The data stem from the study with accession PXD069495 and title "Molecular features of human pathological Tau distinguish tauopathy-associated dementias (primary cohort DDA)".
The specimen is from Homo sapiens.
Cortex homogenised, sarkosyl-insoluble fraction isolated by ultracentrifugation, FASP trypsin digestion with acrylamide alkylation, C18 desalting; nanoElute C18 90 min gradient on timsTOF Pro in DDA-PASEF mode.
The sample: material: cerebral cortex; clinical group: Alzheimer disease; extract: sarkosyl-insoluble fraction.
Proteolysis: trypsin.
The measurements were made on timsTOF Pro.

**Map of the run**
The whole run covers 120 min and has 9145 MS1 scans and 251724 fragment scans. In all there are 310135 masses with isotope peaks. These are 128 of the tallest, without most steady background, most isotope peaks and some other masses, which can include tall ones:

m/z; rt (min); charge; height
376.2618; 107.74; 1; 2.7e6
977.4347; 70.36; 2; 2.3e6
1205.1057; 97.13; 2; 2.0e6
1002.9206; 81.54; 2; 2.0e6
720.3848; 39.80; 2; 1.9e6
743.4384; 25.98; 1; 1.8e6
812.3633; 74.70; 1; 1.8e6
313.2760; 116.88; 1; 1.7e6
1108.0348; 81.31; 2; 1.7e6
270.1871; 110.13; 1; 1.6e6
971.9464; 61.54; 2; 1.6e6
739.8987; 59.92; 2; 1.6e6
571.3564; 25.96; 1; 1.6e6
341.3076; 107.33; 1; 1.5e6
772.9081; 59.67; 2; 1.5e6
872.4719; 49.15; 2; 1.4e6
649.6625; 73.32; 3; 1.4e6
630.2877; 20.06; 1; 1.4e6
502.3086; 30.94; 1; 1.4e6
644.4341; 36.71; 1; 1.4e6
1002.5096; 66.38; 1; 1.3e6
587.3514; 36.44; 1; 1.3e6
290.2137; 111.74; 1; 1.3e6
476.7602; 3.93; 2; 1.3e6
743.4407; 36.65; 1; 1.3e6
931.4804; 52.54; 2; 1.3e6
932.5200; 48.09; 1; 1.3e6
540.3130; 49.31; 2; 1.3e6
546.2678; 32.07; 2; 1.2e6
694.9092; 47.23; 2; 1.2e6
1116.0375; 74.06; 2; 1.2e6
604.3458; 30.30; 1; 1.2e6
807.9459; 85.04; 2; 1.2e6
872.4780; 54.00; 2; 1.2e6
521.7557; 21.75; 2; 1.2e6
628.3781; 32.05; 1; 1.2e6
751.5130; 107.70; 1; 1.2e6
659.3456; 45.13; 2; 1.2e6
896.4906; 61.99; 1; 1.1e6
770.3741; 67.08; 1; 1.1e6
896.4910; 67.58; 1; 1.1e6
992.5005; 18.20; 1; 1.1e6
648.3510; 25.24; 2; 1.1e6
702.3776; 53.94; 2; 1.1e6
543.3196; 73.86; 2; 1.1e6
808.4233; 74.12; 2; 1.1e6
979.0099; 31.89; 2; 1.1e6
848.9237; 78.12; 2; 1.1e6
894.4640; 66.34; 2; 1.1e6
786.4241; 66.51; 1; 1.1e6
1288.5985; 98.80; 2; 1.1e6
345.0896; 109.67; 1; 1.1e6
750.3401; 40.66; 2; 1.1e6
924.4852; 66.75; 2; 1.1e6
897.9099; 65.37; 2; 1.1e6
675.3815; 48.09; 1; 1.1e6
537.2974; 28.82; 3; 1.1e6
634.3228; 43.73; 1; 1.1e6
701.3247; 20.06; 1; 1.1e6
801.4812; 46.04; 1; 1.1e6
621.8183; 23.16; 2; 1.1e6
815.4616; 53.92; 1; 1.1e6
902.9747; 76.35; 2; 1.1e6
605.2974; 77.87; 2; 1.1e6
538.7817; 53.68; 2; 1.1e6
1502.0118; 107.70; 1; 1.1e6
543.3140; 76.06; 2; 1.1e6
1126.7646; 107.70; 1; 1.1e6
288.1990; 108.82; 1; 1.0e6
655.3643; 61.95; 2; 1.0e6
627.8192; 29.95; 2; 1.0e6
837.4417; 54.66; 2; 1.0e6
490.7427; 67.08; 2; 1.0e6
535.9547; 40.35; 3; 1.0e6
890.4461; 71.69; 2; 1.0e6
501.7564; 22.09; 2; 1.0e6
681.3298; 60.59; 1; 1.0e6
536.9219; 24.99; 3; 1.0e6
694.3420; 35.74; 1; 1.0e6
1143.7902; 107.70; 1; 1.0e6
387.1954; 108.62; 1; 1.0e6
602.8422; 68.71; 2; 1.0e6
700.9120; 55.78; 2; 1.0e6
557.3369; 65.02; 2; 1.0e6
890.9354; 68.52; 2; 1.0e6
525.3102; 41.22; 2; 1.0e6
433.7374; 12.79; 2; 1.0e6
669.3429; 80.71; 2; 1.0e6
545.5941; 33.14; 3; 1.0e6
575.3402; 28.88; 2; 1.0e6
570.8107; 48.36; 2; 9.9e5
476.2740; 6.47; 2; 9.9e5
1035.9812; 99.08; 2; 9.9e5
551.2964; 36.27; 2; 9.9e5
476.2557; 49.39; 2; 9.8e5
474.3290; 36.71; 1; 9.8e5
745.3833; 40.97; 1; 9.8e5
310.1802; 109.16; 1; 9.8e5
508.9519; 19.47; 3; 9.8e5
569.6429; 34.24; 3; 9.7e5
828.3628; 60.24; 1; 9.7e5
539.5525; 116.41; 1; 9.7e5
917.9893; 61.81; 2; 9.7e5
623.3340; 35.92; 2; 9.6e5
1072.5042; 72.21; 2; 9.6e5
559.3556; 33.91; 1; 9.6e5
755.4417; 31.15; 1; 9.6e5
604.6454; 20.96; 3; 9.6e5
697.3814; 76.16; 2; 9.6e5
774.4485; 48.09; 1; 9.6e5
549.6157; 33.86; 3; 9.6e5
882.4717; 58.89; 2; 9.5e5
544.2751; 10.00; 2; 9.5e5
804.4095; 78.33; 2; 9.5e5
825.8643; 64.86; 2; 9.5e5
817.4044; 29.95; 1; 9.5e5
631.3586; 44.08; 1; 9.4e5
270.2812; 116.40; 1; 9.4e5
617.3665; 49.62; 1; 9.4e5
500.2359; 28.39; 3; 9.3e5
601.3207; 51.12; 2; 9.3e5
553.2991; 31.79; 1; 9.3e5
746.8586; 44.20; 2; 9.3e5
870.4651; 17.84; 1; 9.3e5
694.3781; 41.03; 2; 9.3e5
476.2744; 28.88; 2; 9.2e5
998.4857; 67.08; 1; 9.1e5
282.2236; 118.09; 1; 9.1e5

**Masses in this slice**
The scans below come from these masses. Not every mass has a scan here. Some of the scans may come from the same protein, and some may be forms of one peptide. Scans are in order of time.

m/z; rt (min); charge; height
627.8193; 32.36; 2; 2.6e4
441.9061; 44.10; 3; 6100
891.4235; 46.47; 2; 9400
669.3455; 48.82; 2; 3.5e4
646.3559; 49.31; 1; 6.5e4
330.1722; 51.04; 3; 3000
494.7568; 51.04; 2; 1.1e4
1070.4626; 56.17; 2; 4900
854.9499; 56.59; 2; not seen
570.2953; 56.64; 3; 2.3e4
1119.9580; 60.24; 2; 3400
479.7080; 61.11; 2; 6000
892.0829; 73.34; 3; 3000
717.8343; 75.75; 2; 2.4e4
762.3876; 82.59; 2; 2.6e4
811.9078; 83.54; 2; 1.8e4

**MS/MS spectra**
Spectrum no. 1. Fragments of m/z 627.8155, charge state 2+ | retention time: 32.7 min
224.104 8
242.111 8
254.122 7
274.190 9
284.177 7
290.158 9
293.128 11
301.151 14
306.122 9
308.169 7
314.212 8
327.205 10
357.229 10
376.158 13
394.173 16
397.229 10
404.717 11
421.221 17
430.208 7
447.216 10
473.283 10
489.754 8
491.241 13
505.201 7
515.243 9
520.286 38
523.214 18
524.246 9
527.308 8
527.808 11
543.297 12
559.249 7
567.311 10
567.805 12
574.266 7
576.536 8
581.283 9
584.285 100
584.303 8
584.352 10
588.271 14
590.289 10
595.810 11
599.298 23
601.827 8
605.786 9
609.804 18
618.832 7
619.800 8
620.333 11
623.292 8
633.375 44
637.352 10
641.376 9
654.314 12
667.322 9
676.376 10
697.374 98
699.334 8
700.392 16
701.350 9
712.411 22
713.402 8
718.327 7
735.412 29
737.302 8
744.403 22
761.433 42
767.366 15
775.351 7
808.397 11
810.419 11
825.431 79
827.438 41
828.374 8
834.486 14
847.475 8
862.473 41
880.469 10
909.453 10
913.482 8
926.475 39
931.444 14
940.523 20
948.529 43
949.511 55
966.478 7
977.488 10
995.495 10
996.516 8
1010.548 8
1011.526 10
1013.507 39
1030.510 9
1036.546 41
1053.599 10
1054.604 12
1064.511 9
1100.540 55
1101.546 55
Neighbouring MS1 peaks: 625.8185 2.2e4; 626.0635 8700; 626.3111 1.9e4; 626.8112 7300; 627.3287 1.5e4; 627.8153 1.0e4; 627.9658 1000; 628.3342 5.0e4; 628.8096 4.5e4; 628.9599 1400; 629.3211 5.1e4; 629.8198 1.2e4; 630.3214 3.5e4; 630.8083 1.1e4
Peak assignments: 224.10 is b3-H2O | 242.11 is b3 | 274.19 is y2 | 421.22 is y3 | 520.29 is y4-CH4SO | 584.29 is y4 | 590.29 is y10-H2O++ | 595.81 is precursor-CH4SO++ | 599.30 is y10++ | 633.38 is y5-CH4SO | 654.31 is b7-NH3 | 697.37 is y5 | 761.43 is y6-CH4SO | 808.40 is y6-NH3 | 825.43 is y6 | 862.47 is y7-CH4SO | 909.45 is y7-NH3 | 926.48 is y7 | 949.51 is y8-CH4SO | 995.50 is y8-H2O | 1013.51 is y8 | 1036.55 is y9-CH4SO | 1100.54 is y9 | 1101.55 is y9 isotope
Call: GPSSTQLYM[Oxidation]VR
Reliability: 0.99

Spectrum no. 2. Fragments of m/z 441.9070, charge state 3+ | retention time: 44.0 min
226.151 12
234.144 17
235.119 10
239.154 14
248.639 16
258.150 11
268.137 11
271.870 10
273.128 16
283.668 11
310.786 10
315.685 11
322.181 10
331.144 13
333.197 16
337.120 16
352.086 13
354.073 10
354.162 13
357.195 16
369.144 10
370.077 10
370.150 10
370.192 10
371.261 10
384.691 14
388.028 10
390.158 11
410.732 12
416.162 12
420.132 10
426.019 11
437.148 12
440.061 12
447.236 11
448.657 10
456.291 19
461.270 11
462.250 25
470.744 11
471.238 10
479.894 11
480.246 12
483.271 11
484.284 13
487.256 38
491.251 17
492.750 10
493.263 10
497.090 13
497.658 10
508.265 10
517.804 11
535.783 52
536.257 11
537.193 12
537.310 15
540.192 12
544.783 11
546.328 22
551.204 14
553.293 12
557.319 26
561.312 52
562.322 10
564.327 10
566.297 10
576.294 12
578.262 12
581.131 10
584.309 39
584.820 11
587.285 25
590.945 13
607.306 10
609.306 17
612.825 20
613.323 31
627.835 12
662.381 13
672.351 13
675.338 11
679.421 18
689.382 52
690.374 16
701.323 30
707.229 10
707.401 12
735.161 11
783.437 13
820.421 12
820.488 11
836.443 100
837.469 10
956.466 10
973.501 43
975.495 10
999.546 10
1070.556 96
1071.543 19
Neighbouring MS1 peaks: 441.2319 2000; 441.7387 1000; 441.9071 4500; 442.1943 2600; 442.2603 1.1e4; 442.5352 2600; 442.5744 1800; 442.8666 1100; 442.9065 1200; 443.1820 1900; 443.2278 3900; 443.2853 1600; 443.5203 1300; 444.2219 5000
Peak assignments: 226.15 is a3 | 333.20 is b4-H2O | 462.25 is y3 | 487.26 is y7++ | 535.78 is y8++ | 561.31 is y4 | 566.30 is b10-H2O++ | 584.31 is y9++ | 612.83 is y10++ | 672.35 is y5-NH3 | 689.38 is y5 | 836.44 is y6 | 956.47 is y7-NH3 | 973.50 is y7 | 1070.56 is y8
Call: VGPPHFQVIC[Propionamide]R
Reliability: 0.99

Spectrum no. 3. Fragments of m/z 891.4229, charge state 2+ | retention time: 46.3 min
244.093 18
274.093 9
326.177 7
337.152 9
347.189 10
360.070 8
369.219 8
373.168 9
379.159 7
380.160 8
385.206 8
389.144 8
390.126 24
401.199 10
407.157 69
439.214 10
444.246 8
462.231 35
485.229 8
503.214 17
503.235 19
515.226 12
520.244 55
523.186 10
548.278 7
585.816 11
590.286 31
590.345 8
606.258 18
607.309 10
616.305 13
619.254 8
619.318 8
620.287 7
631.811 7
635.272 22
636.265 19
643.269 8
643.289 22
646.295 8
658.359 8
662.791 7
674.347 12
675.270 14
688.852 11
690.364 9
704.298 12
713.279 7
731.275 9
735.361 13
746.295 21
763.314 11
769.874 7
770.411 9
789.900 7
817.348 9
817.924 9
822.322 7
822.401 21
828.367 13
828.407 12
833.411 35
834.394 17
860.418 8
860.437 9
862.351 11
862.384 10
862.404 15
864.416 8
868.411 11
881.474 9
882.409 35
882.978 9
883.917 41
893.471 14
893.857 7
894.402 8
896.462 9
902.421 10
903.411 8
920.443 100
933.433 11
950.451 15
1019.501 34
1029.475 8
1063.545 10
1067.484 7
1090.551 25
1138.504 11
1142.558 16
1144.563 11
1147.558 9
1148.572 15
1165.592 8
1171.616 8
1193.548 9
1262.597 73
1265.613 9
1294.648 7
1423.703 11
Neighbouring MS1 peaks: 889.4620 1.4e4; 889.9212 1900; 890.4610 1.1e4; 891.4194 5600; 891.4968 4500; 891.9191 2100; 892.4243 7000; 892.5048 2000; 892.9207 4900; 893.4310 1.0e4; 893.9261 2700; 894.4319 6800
Peak assignments: 244.09 is b2 | 379.16 is a3 | 389.14 is b3-H2O | 390.13 is b3-NH3 | 407.16 is b3 | 462.23 is y4 | 503.21 is b4-NH3 | 520.24 is b4 | 590.29 is y5 | 631.81 is y13++ | 635.27 is b5 | 675.27 is b6-NH3 | 746.30 is b7-NH3 | 763.31 is b7 | 769.87 is y15++ | 833.41 is y8 | 834.39 is a8 | 862.40 is b8 | 882.41 is precursor-H2O++ | 902.42 is y9-H2O | 903.41 is y9-NH3 | 920.44 is y9 | 1019.50 is y10 | 1090.55 is y11 | 1147.56 is y12 | 1262.60 is y13
Call: QDYLN[Deamidated]GAVSGSVQATDR
Reliability: 0.98

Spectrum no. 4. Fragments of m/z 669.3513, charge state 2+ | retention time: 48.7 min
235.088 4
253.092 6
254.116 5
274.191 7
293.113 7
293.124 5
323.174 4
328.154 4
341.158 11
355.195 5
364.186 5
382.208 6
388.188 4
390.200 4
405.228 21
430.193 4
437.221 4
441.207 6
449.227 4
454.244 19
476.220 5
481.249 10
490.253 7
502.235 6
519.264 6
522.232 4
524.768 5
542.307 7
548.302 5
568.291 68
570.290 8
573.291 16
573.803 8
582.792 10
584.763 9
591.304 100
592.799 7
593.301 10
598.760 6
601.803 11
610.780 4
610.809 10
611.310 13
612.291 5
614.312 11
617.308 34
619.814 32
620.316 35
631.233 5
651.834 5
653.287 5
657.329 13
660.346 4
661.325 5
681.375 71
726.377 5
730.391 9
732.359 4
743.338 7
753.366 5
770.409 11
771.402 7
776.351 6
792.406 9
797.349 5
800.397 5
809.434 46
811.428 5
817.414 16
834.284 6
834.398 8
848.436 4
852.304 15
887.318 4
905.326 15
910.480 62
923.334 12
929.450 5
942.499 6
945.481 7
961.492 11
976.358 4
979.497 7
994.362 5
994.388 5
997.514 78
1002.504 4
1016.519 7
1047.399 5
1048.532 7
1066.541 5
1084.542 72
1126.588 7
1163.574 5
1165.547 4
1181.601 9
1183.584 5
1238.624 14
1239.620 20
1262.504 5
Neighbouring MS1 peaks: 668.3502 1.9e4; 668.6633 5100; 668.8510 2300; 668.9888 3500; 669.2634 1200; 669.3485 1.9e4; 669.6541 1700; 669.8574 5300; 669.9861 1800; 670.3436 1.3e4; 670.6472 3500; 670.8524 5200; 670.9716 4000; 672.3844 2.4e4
Peak assignments: 274.19 is y2 | 323.17 is b4-H2O | 405.23 is y3 | 490.25 is y8-H2O++ | 568.29 is y4 | 582.79 is y10-NH3++ | 591.30 is y10++ | 610.81 is y11-H2O++ | 611.31 is y11-NH3++ | 614.31 is internal-PSSTQL | 619.81 is y11++ | 620.32 is y11++ isotope | 657.33 is b7 | 660.35 is precursor-H2O++ | 681.38 is y5 | 770.41 is b8 | 792.41 is y6-NH3 | 809.43 is y6 | 910.48 is y7 | 979.50 is y8-H2O | 997.51 is y8 | 1066.54 is y9-H2O | 1084.54 is y9 | 1163.57 is b11 | 1181.60 is y10 | 1238.62 is y11 | 1239.62 is y11 isotope
Call: VGPSSTQLYMVR
Reliability: 0.99

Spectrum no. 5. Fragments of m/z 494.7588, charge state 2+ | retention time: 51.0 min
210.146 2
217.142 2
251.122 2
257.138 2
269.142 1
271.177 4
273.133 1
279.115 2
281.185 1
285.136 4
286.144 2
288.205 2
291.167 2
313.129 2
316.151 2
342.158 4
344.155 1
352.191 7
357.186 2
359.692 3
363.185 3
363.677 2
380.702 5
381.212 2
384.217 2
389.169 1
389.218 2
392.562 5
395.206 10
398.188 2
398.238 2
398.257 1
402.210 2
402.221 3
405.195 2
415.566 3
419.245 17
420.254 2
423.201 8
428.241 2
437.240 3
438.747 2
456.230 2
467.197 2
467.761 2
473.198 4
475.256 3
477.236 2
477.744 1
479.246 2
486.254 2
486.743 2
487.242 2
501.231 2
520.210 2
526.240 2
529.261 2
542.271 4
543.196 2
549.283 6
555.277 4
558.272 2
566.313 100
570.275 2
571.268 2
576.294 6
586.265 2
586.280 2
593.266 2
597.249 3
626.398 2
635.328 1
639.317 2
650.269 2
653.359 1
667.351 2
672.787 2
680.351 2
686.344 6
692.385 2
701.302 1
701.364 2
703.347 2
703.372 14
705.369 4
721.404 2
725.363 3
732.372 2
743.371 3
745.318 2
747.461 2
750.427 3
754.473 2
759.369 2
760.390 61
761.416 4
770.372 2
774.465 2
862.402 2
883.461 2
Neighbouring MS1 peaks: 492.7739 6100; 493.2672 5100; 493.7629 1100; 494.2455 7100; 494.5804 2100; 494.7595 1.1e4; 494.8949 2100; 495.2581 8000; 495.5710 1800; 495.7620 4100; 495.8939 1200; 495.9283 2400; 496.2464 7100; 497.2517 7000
Peak assignments: 271.18 is y2-NH3 | 285.14 is internal-HF | 286.14 is b3 | 288.21 is y2 | 342.16 is b6-H2O++ | 352.19 is y5++ | 380.70 is y6++ | 395.21 is a4 | 402.22 is y3-NH3 | 405.20 is b4-H2O | 419.25 is y3 | 423.20 is b4 | 437.24 is y7++ | 473.20 is internal-GHFM | 529.26 is internal-HFML | 542.27 is a5 | 549.28 is y4-NH3 | 566.31 is y4 | 570.28 is b5 | 686.34 is y5-NH3 | 701.30 is b6 | 703.37 is y5 | 743.37 is y6-NH3 | 760.39 is y6
Call: DLGHFMLR
Reliability: 0.99

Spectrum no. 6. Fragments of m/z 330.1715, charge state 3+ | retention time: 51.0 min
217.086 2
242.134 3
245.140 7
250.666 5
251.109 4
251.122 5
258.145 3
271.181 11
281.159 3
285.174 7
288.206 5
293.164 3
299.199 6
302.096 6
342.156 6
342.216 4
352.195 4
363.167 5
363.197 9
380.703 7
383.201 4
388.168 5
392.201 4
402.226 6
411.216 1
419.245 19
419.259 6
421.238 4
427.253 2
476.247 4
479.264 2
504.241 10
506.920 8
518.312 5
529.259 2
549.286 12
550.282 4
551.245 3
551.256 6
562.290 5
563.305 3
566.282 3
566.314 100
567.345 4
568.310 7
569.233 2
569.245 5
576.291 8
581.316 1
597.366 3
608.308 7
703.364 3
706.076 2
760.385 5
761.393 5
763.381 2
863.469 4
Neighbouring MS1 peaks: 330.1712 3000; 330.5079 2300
Same neutral mass as scan 5, in a different charge state and at about the same time. Shared peaks include that scan's y2, y3, y4, y5, y5++, y6 and y6++.
Peak assignments: 258.15 is a3 | 271.18 is y2-NH3 | 288.21 is y2 | 342.16 is b6-H2O++ | 352.20 is y5++ | 380.70 is y6++ | 392.20 is internal-FML | 419.25 is y3 | 529.26 is internal-HFML | 549.29 is y4-NH3 | 566.31 is y4 | 703.36 is y5 | 760.39 is y6
Call: DLGHFMLR
Reliability: 0.98

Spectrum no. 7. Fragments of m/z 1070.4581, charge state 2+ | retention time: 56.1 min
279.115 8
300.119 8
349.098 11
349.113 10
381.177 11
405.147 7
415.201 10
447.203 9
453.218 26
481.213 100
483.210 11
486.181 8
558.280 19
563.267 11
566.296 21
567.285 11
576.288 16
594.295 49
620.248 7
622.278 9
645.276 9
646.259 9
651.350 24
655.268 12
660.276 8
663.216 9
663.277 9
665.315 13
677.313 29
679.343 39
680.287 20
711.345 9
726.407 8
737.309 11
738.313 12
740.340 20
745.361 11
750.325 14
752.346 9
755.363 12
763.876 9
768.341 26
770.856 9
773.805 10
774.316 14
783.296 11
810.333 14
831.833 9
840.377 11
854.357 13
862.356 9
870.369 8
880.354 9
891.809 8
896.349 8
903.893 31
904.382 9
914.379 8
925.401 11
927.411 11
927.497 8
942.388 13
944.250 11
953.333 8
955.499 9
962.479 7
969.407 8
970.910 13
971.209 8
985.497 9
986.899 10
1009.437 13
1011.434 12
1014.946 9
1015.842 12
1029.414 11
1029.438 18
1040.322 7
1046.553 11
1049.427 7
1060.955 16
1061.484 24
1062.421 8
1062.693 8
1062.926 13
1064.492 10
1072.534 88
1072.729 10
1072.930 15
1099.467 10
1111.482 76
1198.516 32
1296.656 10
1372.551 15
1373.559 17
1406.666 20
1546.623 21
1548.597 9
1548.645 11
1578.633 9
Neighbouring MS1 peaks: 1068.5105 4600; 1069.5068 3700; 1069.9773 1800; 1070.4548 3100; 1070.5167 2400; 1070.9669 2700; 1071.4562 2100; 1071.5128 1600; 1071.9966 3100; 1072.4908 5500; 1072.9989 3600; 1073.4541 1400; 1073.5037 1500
Peak assignments: 453.22 is a4 | 481.21 is b4 | 563.27 is y5 | 576.29 is b5-H2O | 594.30 is b5 | 660.28 is y6-NH3 | 677.31 is y6 | 750.33 is b6-H2O | 768.34 is b6 | 773.81 is y13++ | 840.38 is y7 | 903.89 is y15++ | 927.41 is y8 | 942.39 is b7 | 969.41 is y16++ | 1011.43 is y17-NH3++ | 1029.41 is b8 | 1111.48 is y10 | 1198.52 is y11 | 1372.55 is y12 | 1373.56 is y12 isotope | 1546.62 is y13
Call: TTMFIC[Propionamide]C[Propionamide]SPSSYNDAETK
Reliability: 0.99

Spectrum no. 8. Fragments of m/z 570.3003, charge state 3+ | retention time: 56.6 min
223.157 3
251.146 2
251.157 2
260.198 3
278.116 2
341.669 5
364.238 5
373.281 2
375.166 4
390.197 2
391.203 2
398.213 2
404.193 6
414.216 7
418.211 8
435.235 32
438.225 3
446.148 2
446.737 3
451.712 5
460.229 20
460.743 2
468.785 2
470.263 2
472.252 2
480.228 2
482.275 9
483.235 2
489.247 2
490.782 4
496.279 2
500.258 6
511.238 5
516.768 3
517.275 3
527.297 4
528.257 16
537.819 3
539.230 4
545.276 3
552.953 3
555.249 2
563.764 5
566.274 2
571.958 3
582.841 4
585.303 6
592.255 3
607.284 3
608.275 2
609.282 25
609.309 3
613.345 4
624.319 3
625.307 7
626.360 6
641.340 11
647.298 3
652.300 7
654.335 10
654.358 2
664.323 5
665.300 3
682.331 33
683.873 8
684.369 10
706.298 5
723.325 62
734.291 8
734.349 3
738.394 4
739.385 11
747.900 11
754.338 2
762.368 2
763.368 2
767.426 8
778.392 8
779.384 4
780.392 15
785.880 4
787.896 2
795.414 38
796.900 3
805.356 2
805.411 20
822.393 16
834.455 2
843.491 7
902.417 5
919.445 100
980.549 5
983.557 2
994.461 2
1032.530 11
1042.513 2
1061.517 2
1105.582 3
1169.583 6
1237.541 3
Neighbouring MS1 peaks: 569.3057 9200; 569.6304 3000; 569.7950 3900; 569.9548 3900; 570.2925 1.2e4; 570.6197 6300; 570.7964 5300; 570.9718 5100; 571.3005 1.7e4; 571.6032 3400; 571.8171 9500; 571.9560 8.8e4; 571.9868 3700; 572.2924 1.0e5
Peak assignments: 260.20 is y2 | 373.28 is y3 | 482.28 is y8-NH3++ | 490.78 is y8++ | 539.23 is b10-H2O++ | 582.84 is y10++ | 626.36 is y11++ | 683.87 is y12++ | 684.37 is y12++ isotope | 739.39 is y13-NH3++ | 747.90 is y13++ | 796.90 is y14-NH3++ | 805.41 is y14++ | 843.49 is y7 | 980.55 is y8
Call: VDQDSALHNDLQILK
Reliability: 0.90

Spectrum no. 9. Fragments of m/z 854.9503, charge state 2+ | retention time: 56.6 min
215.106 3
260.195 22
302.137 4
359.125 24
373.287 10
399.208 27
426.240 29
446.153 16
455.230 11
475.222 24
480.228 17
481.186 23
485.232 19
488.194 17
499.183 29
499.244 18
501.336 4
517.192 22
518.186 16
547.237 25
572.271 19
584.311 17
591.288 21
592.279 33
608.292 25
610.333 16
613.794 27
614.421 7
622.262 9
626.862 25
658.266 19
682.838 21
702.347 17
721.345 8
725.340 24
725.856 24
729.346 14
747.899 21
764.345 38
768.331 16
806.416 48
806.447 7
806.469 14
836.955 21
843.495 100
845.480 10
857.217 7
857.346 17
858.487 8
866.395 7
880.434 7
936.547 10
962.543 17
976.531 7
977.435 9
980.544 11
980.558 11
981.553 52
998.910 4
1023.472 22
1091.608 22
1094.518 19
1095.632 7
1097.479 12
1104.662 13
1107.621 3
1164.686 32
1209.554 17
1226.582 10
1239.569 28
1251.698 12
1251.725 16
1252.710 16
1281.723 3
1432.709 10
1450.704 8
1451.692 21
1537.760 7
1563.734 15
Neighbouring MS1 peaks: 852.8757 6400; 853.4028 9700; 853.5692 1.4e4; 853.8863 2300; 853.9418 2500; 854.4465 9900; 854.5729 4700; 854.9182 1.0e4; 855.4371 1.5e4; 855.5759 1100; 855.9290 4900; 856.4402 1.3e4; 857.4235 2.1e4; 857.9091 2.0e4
Same neutral mass as scan 8, in a different charge state and at about the same time. Recurring here: that scan's y2, y3, y7, y8 and y13++.
Peak assignments: 215.11 is b2 | 260.20 is y2 | 373.29 is y3 | 446.15 is internal-DQDS | 501.34 is y4 | 614.42 is y5 | 725.34 is b13++ | 729.35 is b7 | 747.90 is y13++ | 843.50 is y7 | 866.40 is b8 | 962.54 is y8-H2O | 980.56 is y8 | 1164.69 is y10 | 1251.70 is y11 | 1252.71 is y11 isotope
Call: VDQDSALHNDLQILK
Reliability: 0.99

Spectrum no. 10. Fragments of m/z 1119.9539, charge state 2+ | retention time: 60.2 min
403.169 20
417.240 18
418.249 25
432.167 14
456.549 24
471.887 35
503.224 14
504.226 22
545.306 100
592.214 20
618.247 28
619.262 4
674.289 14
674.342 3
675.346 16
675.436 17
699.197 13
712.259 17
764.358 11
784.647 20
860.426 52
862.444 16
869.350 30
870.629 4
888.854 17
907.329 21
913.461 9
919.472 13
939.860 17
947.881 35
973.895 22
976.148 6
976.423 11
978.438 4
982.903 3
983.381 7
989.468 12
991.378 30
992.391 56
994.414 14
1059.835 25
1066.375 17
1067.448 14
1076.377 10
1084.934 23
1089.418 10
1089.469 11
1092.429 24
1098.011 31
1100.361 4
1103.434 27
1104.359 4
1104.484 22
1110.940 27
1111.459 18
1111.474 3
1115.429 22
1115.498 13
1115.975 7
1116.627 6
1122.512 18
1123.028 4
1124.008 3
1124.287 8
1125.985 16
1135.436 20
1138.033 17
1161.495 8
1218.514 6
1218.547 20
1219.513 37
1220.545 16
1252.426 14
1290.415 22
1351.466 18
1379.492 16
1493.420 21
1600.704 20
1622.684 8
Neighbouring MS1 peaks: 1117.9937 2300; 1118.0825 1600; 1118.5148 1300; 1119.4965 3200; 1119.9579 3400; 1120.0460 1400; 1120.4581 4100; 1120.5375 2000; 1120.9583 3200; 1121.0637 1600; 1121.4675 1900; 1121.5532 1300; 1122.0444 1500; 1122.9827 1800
Peak assignments: 417.24 is y3 | 503.22 is b5 | 545.31 is y4 | 618.25 is b6 | 674.34 is y5 | 860.43 is y6 | 888.85 is y15-NH3++ | 907.33 is b8 | 947.88 is y16++ | 989.47 is y7 | 991.38 is y17++ | 1104.48 is y8 | 1110.94 is precursor-H2O++ | 1111.46 is precursor-NH3++ | 1161.50 is y9 | 1218.55 is y10 | 1379.49 is b13
Call: AWSTGDC[Propionamide]DNGGDEWEQEIR
Reliability: 0.99

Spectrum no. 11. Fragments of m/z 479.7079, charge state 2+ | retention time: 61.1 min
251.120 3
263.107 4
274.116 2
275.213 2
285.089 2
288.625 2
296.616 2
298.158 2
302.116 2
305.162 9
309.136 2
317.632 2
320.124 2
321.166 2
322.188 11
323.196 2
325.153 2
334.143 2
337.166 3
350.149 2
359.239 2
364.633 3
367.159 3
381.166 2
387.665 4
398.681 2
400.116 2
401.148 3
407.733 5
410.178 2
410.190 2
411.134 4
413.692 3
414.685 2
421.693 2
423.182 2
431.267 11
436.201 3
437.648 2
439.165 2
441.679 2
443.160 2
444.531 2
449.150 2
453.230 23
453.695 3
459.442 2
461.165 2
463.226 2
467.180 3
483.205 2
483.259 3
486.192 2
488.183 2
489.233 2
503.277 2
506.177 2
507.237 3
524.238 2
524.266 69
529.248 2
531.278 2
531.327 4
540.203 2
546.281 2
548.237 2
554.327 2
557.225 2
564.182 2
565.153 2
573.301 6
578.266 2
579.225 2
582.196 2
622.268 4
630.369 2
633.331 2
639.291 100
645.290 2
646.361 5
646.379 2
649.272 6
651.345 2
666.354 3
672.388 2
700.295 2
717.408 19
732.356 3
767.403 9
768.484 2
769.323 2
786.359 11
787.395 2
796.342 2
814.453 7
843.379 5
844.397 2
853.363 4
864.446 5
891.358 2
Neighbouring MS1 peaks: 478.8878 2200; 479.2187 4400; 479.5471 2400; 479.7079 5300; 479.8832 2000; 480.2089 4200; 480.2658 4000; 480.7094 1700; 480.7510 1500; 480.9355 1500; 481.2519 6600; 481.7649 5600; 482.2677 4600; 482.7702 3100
Peak assignments: 302.12 is b3-H2O | 305.16 is y2-NH3 | 320.12 is b3 | 322.19 is y2 | 436.20 is y3-NH3 | 453.23 is y3 | 488.18 is b5-H2O | 507.24 is y4-NH3 | 524.27 is y4 | 622.27 is y5-NH3 | 639.29 is y5 | 786.36 is y6 | 843.38 is y7
Call: DGFDAMFR
Reliability: 0.99

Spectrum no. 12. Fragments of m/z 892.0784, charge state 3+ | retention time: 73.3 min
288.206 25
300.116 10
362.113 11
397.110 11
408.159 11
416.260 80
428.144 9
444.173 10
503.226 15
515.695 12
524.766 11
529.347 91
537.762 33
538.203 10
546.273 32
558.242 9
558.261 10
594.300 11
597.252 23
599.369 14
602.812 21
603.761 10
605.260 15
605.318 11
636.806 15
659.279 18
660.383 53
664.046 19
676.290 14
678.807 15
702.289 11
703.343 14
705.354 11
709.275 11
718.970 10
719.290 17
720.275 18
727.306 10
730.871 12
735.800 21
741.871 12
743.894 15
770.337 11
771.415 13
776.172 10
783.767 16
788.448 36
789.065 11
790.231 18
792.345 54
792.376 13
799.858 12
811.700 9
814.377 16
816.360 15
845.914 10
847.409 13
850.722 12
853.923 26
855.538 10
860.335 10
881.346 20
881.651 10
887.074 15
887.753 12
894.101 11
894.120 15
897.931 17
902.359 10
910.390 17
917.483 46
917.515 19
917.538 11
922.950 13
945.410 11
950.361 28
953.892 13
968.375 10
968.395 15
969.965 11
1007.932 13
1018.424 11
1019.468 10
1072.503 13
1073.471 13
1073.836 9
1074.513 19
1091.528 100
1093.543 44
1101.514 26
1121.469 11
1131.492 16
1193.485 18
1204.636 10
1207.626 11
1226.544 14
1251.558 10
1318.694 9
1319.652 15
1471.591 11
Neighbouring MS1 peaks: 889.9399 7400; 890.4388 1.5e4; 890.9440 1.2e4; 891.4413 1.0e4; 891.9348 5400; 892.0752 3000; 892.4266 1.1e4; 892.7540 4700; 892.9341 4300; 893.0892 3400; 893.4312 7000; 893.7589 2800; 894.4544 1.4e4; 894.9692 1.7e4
Peak assignments: 288.21 is y2 | 416.26 is y3 | 444.17 is b3-H2O | 503.23 is internal-PQYN | 529.35 is y4 | 537.76 is y8-NH3++ | 546.27 is y8++ | 594.30 is y9-NH3++ | 602.81 is y9++ | 660.38 is y5 | 719.29 is b6-H2O | 771.42 is y6-NH3 | 788.45 is y6 | 853.92 is y13++ | 881.35 is b8 | 917.48 is y7 | 950.36 is b9-H2O | 968.38 is b9 | 1074.51 is y8-NH3 | 1091.53 is y8 | 1193.49 is b11 | 1204.64 is y9
Call: WTC[Propionamide]TSSGSSPQYNIC[Propionamide]EQMIQIR
Reliability: 0.99

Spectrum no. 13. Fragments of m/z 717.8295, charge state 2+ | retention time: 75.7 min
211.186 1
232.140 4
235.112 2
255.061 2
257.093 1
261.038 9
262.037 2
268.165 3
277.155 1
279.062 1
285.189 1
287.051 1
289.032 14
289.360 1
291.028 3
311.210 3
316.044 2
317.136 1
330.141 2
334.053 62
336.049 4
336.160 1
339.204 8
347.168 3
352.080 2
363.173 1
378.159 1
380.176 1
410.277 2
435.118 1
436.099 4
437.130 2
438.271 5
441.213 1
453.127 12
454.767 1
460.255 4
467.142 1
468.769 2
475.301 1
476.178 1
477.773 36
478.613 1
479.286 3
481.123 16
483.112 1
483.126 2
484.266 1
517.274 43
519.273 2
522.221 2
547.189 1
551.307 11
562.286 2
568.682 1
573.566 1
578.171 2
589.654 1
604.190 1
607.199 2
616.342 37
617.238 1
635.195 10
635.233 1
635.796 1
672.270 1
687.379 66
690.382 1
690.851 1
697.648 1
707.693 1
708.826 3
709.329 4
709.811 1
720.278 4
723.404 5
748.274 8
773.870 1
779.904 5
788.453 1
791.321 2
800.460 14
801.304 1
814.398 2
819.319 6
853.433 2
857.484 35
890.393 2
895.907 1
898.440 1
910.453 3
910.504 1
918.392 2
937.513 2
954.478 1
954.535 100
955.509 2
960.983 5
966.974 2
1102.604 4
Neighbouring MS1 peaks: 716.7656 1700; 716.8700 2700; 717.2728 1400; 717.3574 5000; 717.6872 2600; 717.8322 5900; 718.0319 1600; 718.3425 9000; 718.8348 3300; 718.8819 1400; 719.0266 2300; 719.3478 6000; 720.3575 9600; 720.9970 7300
Peak assignments: nothing assigned
Call: no reliable match

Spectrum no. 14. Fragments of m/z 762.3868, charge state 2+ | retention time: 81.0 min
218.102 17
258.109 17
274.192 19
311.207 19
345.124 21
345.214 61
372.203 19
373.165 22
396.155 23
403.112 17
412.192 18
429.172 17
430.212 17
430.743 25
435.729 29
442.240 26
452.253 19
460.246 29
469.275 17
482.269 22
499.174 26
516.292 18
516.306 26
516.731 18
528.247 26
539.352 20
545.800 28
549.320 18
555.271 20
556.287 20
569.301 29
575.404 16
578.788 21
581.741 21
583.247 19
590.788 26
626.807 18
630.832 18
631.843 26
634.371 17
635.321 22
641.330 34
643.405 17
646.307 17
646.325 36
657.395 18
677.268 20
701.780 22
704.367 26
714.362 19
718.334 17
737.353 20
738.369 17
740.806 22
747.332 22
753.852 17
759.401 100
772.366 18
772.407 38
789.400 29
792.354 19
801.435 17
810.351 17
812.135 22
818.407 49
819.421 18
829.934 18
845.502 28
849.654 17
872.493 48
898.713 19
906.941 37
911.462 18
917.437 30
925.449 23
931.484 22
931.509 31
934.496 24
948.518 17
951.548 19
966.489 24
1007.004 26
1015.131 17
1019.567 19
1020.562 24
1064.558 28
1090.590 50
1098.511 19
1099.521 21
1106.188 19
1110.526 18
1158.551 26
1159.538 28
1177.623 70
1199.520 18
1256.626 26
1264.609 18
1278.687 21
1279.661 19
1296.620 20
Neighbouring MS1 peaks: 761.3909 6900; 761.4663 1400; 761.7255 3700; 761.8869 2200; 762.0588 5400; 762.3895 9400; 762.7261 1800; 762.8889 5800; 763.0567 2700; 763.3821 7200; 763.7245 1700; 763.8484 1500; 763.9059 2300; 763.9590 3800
Peak assignments: 345.21 is y3 | 460.25 is y4 | 545.80 is y9++ | 630.83 is y11-H2O++ | 646.33 is y5 | 759.40 is y6 | 872.49 is y7 | 1019.57 is y8 | 1020.56 is y8 isotope | 1090.59 is y9 | 1177.62 is y10 | 1278.69 is y11
Call: AC[Propionamide]TSAFLLWDPTK
Reliability: 0.99

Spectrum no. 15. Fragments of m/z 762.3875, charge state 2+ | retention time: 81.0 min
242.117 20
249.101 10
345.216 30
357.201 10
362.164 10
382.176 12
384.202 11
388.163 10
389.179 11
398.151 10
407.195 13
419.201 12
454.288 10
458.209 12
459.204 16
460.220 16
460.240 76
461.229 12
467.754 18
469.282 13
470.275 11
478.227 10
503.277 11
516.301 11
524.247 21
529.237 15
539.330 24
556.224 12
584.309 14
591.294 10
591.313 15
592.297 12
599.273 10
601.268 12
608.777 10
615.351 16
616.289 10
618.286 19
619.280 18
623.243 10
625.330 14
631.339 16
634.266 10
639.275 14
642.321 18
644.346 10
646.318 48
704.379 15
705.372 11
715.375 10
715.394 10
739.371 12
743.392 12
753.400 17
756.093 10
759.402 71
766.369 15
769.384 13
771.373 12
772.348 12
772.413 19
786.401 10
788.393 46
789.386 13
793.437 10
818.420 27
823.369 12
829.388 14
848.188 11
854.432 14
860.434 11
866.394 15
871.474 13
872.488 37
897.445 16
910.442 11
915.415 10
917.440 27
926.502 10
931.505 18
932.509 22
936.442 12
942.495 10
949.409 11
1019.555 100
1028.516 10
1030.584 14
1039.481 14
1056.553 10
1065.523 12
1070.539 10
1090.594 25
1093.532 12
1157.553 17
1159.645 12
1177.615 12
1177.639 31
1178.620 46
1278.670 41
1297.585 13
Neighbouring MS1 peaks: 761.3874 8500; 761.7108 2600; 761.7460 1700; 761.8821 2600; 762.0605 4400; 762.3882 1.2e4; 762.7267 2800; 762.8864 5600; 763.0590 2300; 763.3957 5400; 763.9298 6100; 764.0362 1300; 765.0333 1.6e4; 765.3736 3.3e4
Same precursor as scan 14 and at about the same time. Shared peaks include scan 14's y4, y5, y6, y7, y8, y9, y10 and y11.
Peak assignments: 345.22 is y3 | 407.20 is internal-TSAF | 460.24 is y4 | 634.27 is b6-H2O | 646.32 is y5 | 759.40 is y6 | 860.43 is b8-H2O | 872.49 is y7 | 1019.56 is y8 | 1090.59 is y9 | 1177.62 is y10 | 1278.67 is y11
Call: AC[Propionamide]TSAFLLWDPTK
Reliability: 0.99

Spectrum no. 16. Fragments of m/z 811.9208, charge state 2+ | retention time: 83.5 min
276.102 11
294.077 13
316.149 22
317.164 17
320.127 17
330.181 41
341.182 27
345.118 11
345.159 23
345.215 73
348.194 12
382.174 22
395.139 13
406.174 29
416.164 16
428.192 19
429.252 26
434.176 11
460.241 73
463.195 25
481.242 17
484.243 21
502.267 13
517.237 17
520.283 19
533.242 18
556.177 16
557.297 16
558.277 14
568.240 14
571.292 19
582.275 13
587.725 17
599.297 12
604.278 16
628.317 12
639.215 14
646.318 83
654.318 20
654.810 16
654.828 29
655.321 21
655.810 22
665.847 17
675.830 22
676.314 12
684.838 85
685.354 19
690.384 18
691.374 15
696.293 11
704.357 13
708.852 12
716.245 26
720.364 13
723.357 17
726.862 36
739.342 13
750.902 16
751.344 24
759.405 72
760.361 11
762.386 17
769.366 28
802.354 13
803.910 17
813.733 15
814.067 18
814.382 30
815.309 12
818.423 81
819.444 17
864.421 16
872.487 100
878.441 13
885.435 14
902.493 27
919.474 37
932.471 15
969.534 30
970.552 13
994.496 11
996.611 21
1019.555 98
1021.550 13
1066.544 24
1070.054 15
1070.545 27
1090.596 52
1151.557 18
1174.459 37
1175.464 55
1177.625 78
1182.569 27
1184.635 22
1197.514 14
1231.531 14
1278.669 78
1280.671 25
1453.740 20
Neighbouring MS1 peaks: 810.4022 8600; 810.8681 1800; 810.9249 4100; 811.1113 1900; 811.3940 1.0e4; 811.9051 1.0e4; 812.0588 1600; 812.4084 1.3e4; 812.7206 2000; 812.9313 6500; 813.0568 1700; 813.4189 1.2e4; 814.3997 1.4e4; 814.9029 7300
Relative to scan 15, the neutral mass is about 99.07 Da heavier. Recurring here: that scan's y4, y5, y6, y7, y8, y9, y10 and y11.
Peak assignments: 317.16 is a3 | 345.16 is b3 | 345.22 is y3 | 428.19 is b4-H2O | 460.24 is y4 | 533.24 is b5 | 604.28 is b6 | 628.32 is y5-H2O | 646.32 is y5 | 726.86 is y12++ | 751.34 is b7 | 759.41 is y6 | 762.39 is y13++ | 864.42 is b8 | 872.49 is y7 | 1019.56 is y8 | 1090.60 is y9 | 1177.63 is y10 | 1278.67 is y11
Call: VAC[Propionamide]TSAFLLWDPTK
Reliability: 0.99

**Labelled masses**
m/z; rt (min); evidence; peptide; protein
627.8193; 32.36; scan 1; GPSSTQLYM[Oxidation]VR; CYFIP1
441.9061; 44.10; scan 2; VGPPHFQVIC[Propionamide]R; CYFIP1
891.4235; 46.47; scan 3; QDYLN[Deamidated]GAVSGSVQATDR; UBE2Q1
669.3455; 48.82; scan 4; VGPSSTQLYMVR; CYFIP1
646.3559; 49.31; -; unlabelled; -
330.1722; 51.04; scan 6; DLGHFMLR; BLVRB
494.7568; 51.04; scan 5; DLGHFMLR; BLVRB
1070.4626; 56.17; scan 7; TTMFIC[Propionamide]C[Propionamide]SPSSYNDAETK; KIF5A
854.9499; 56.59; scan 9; VDQDSALHNDLQILK; UBE2Q1
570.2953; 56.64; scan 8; VDQDSALHNDLQILK; UBE2Q1
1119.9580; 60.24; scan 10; AWSTGDC[Propionamide]DNGGDEWEQEIR; CPPED1
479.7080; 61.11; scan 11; DGFDAMFR; CYFIP1
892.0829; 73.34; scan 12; WTC[Propionamide]TSSGSSPQYNIC[Propionamide]EQMIQIR; CYFIP1
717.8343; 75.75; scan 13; unlabelled; -
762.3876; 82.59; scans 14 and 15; AC[Propionamide]TSAFLLWDPTK; BLVRB
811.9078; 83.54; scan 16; VAC[Propionamide]TSAFLLWDPTK; BLVRB

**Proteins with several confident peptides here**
- Scans 1, 2, 4, 11 and 12: 5 peptides of Cytoplasmic FMR1-interacting protein 1 (CYFIP1, Q7L576). These scans cover residues 332-353, 552-563, 819-826 and 909-919 of its 1253 residues.
- Scans 3, 8 and 9: 2 peptides of Ubiquitin-conjugating enzyme E2 Q1 (UBE2Q1, Q7Z7E8). These scans cover residues 239-255 and 293-307 of its 422 residues.
- Scans 5, 6, 14, 15 and 16: 3 peptides of Flavin reductase (NADPH) (BLVRB, P30043). These scans cover residues 107-120 and 180-187 of its 206 residues.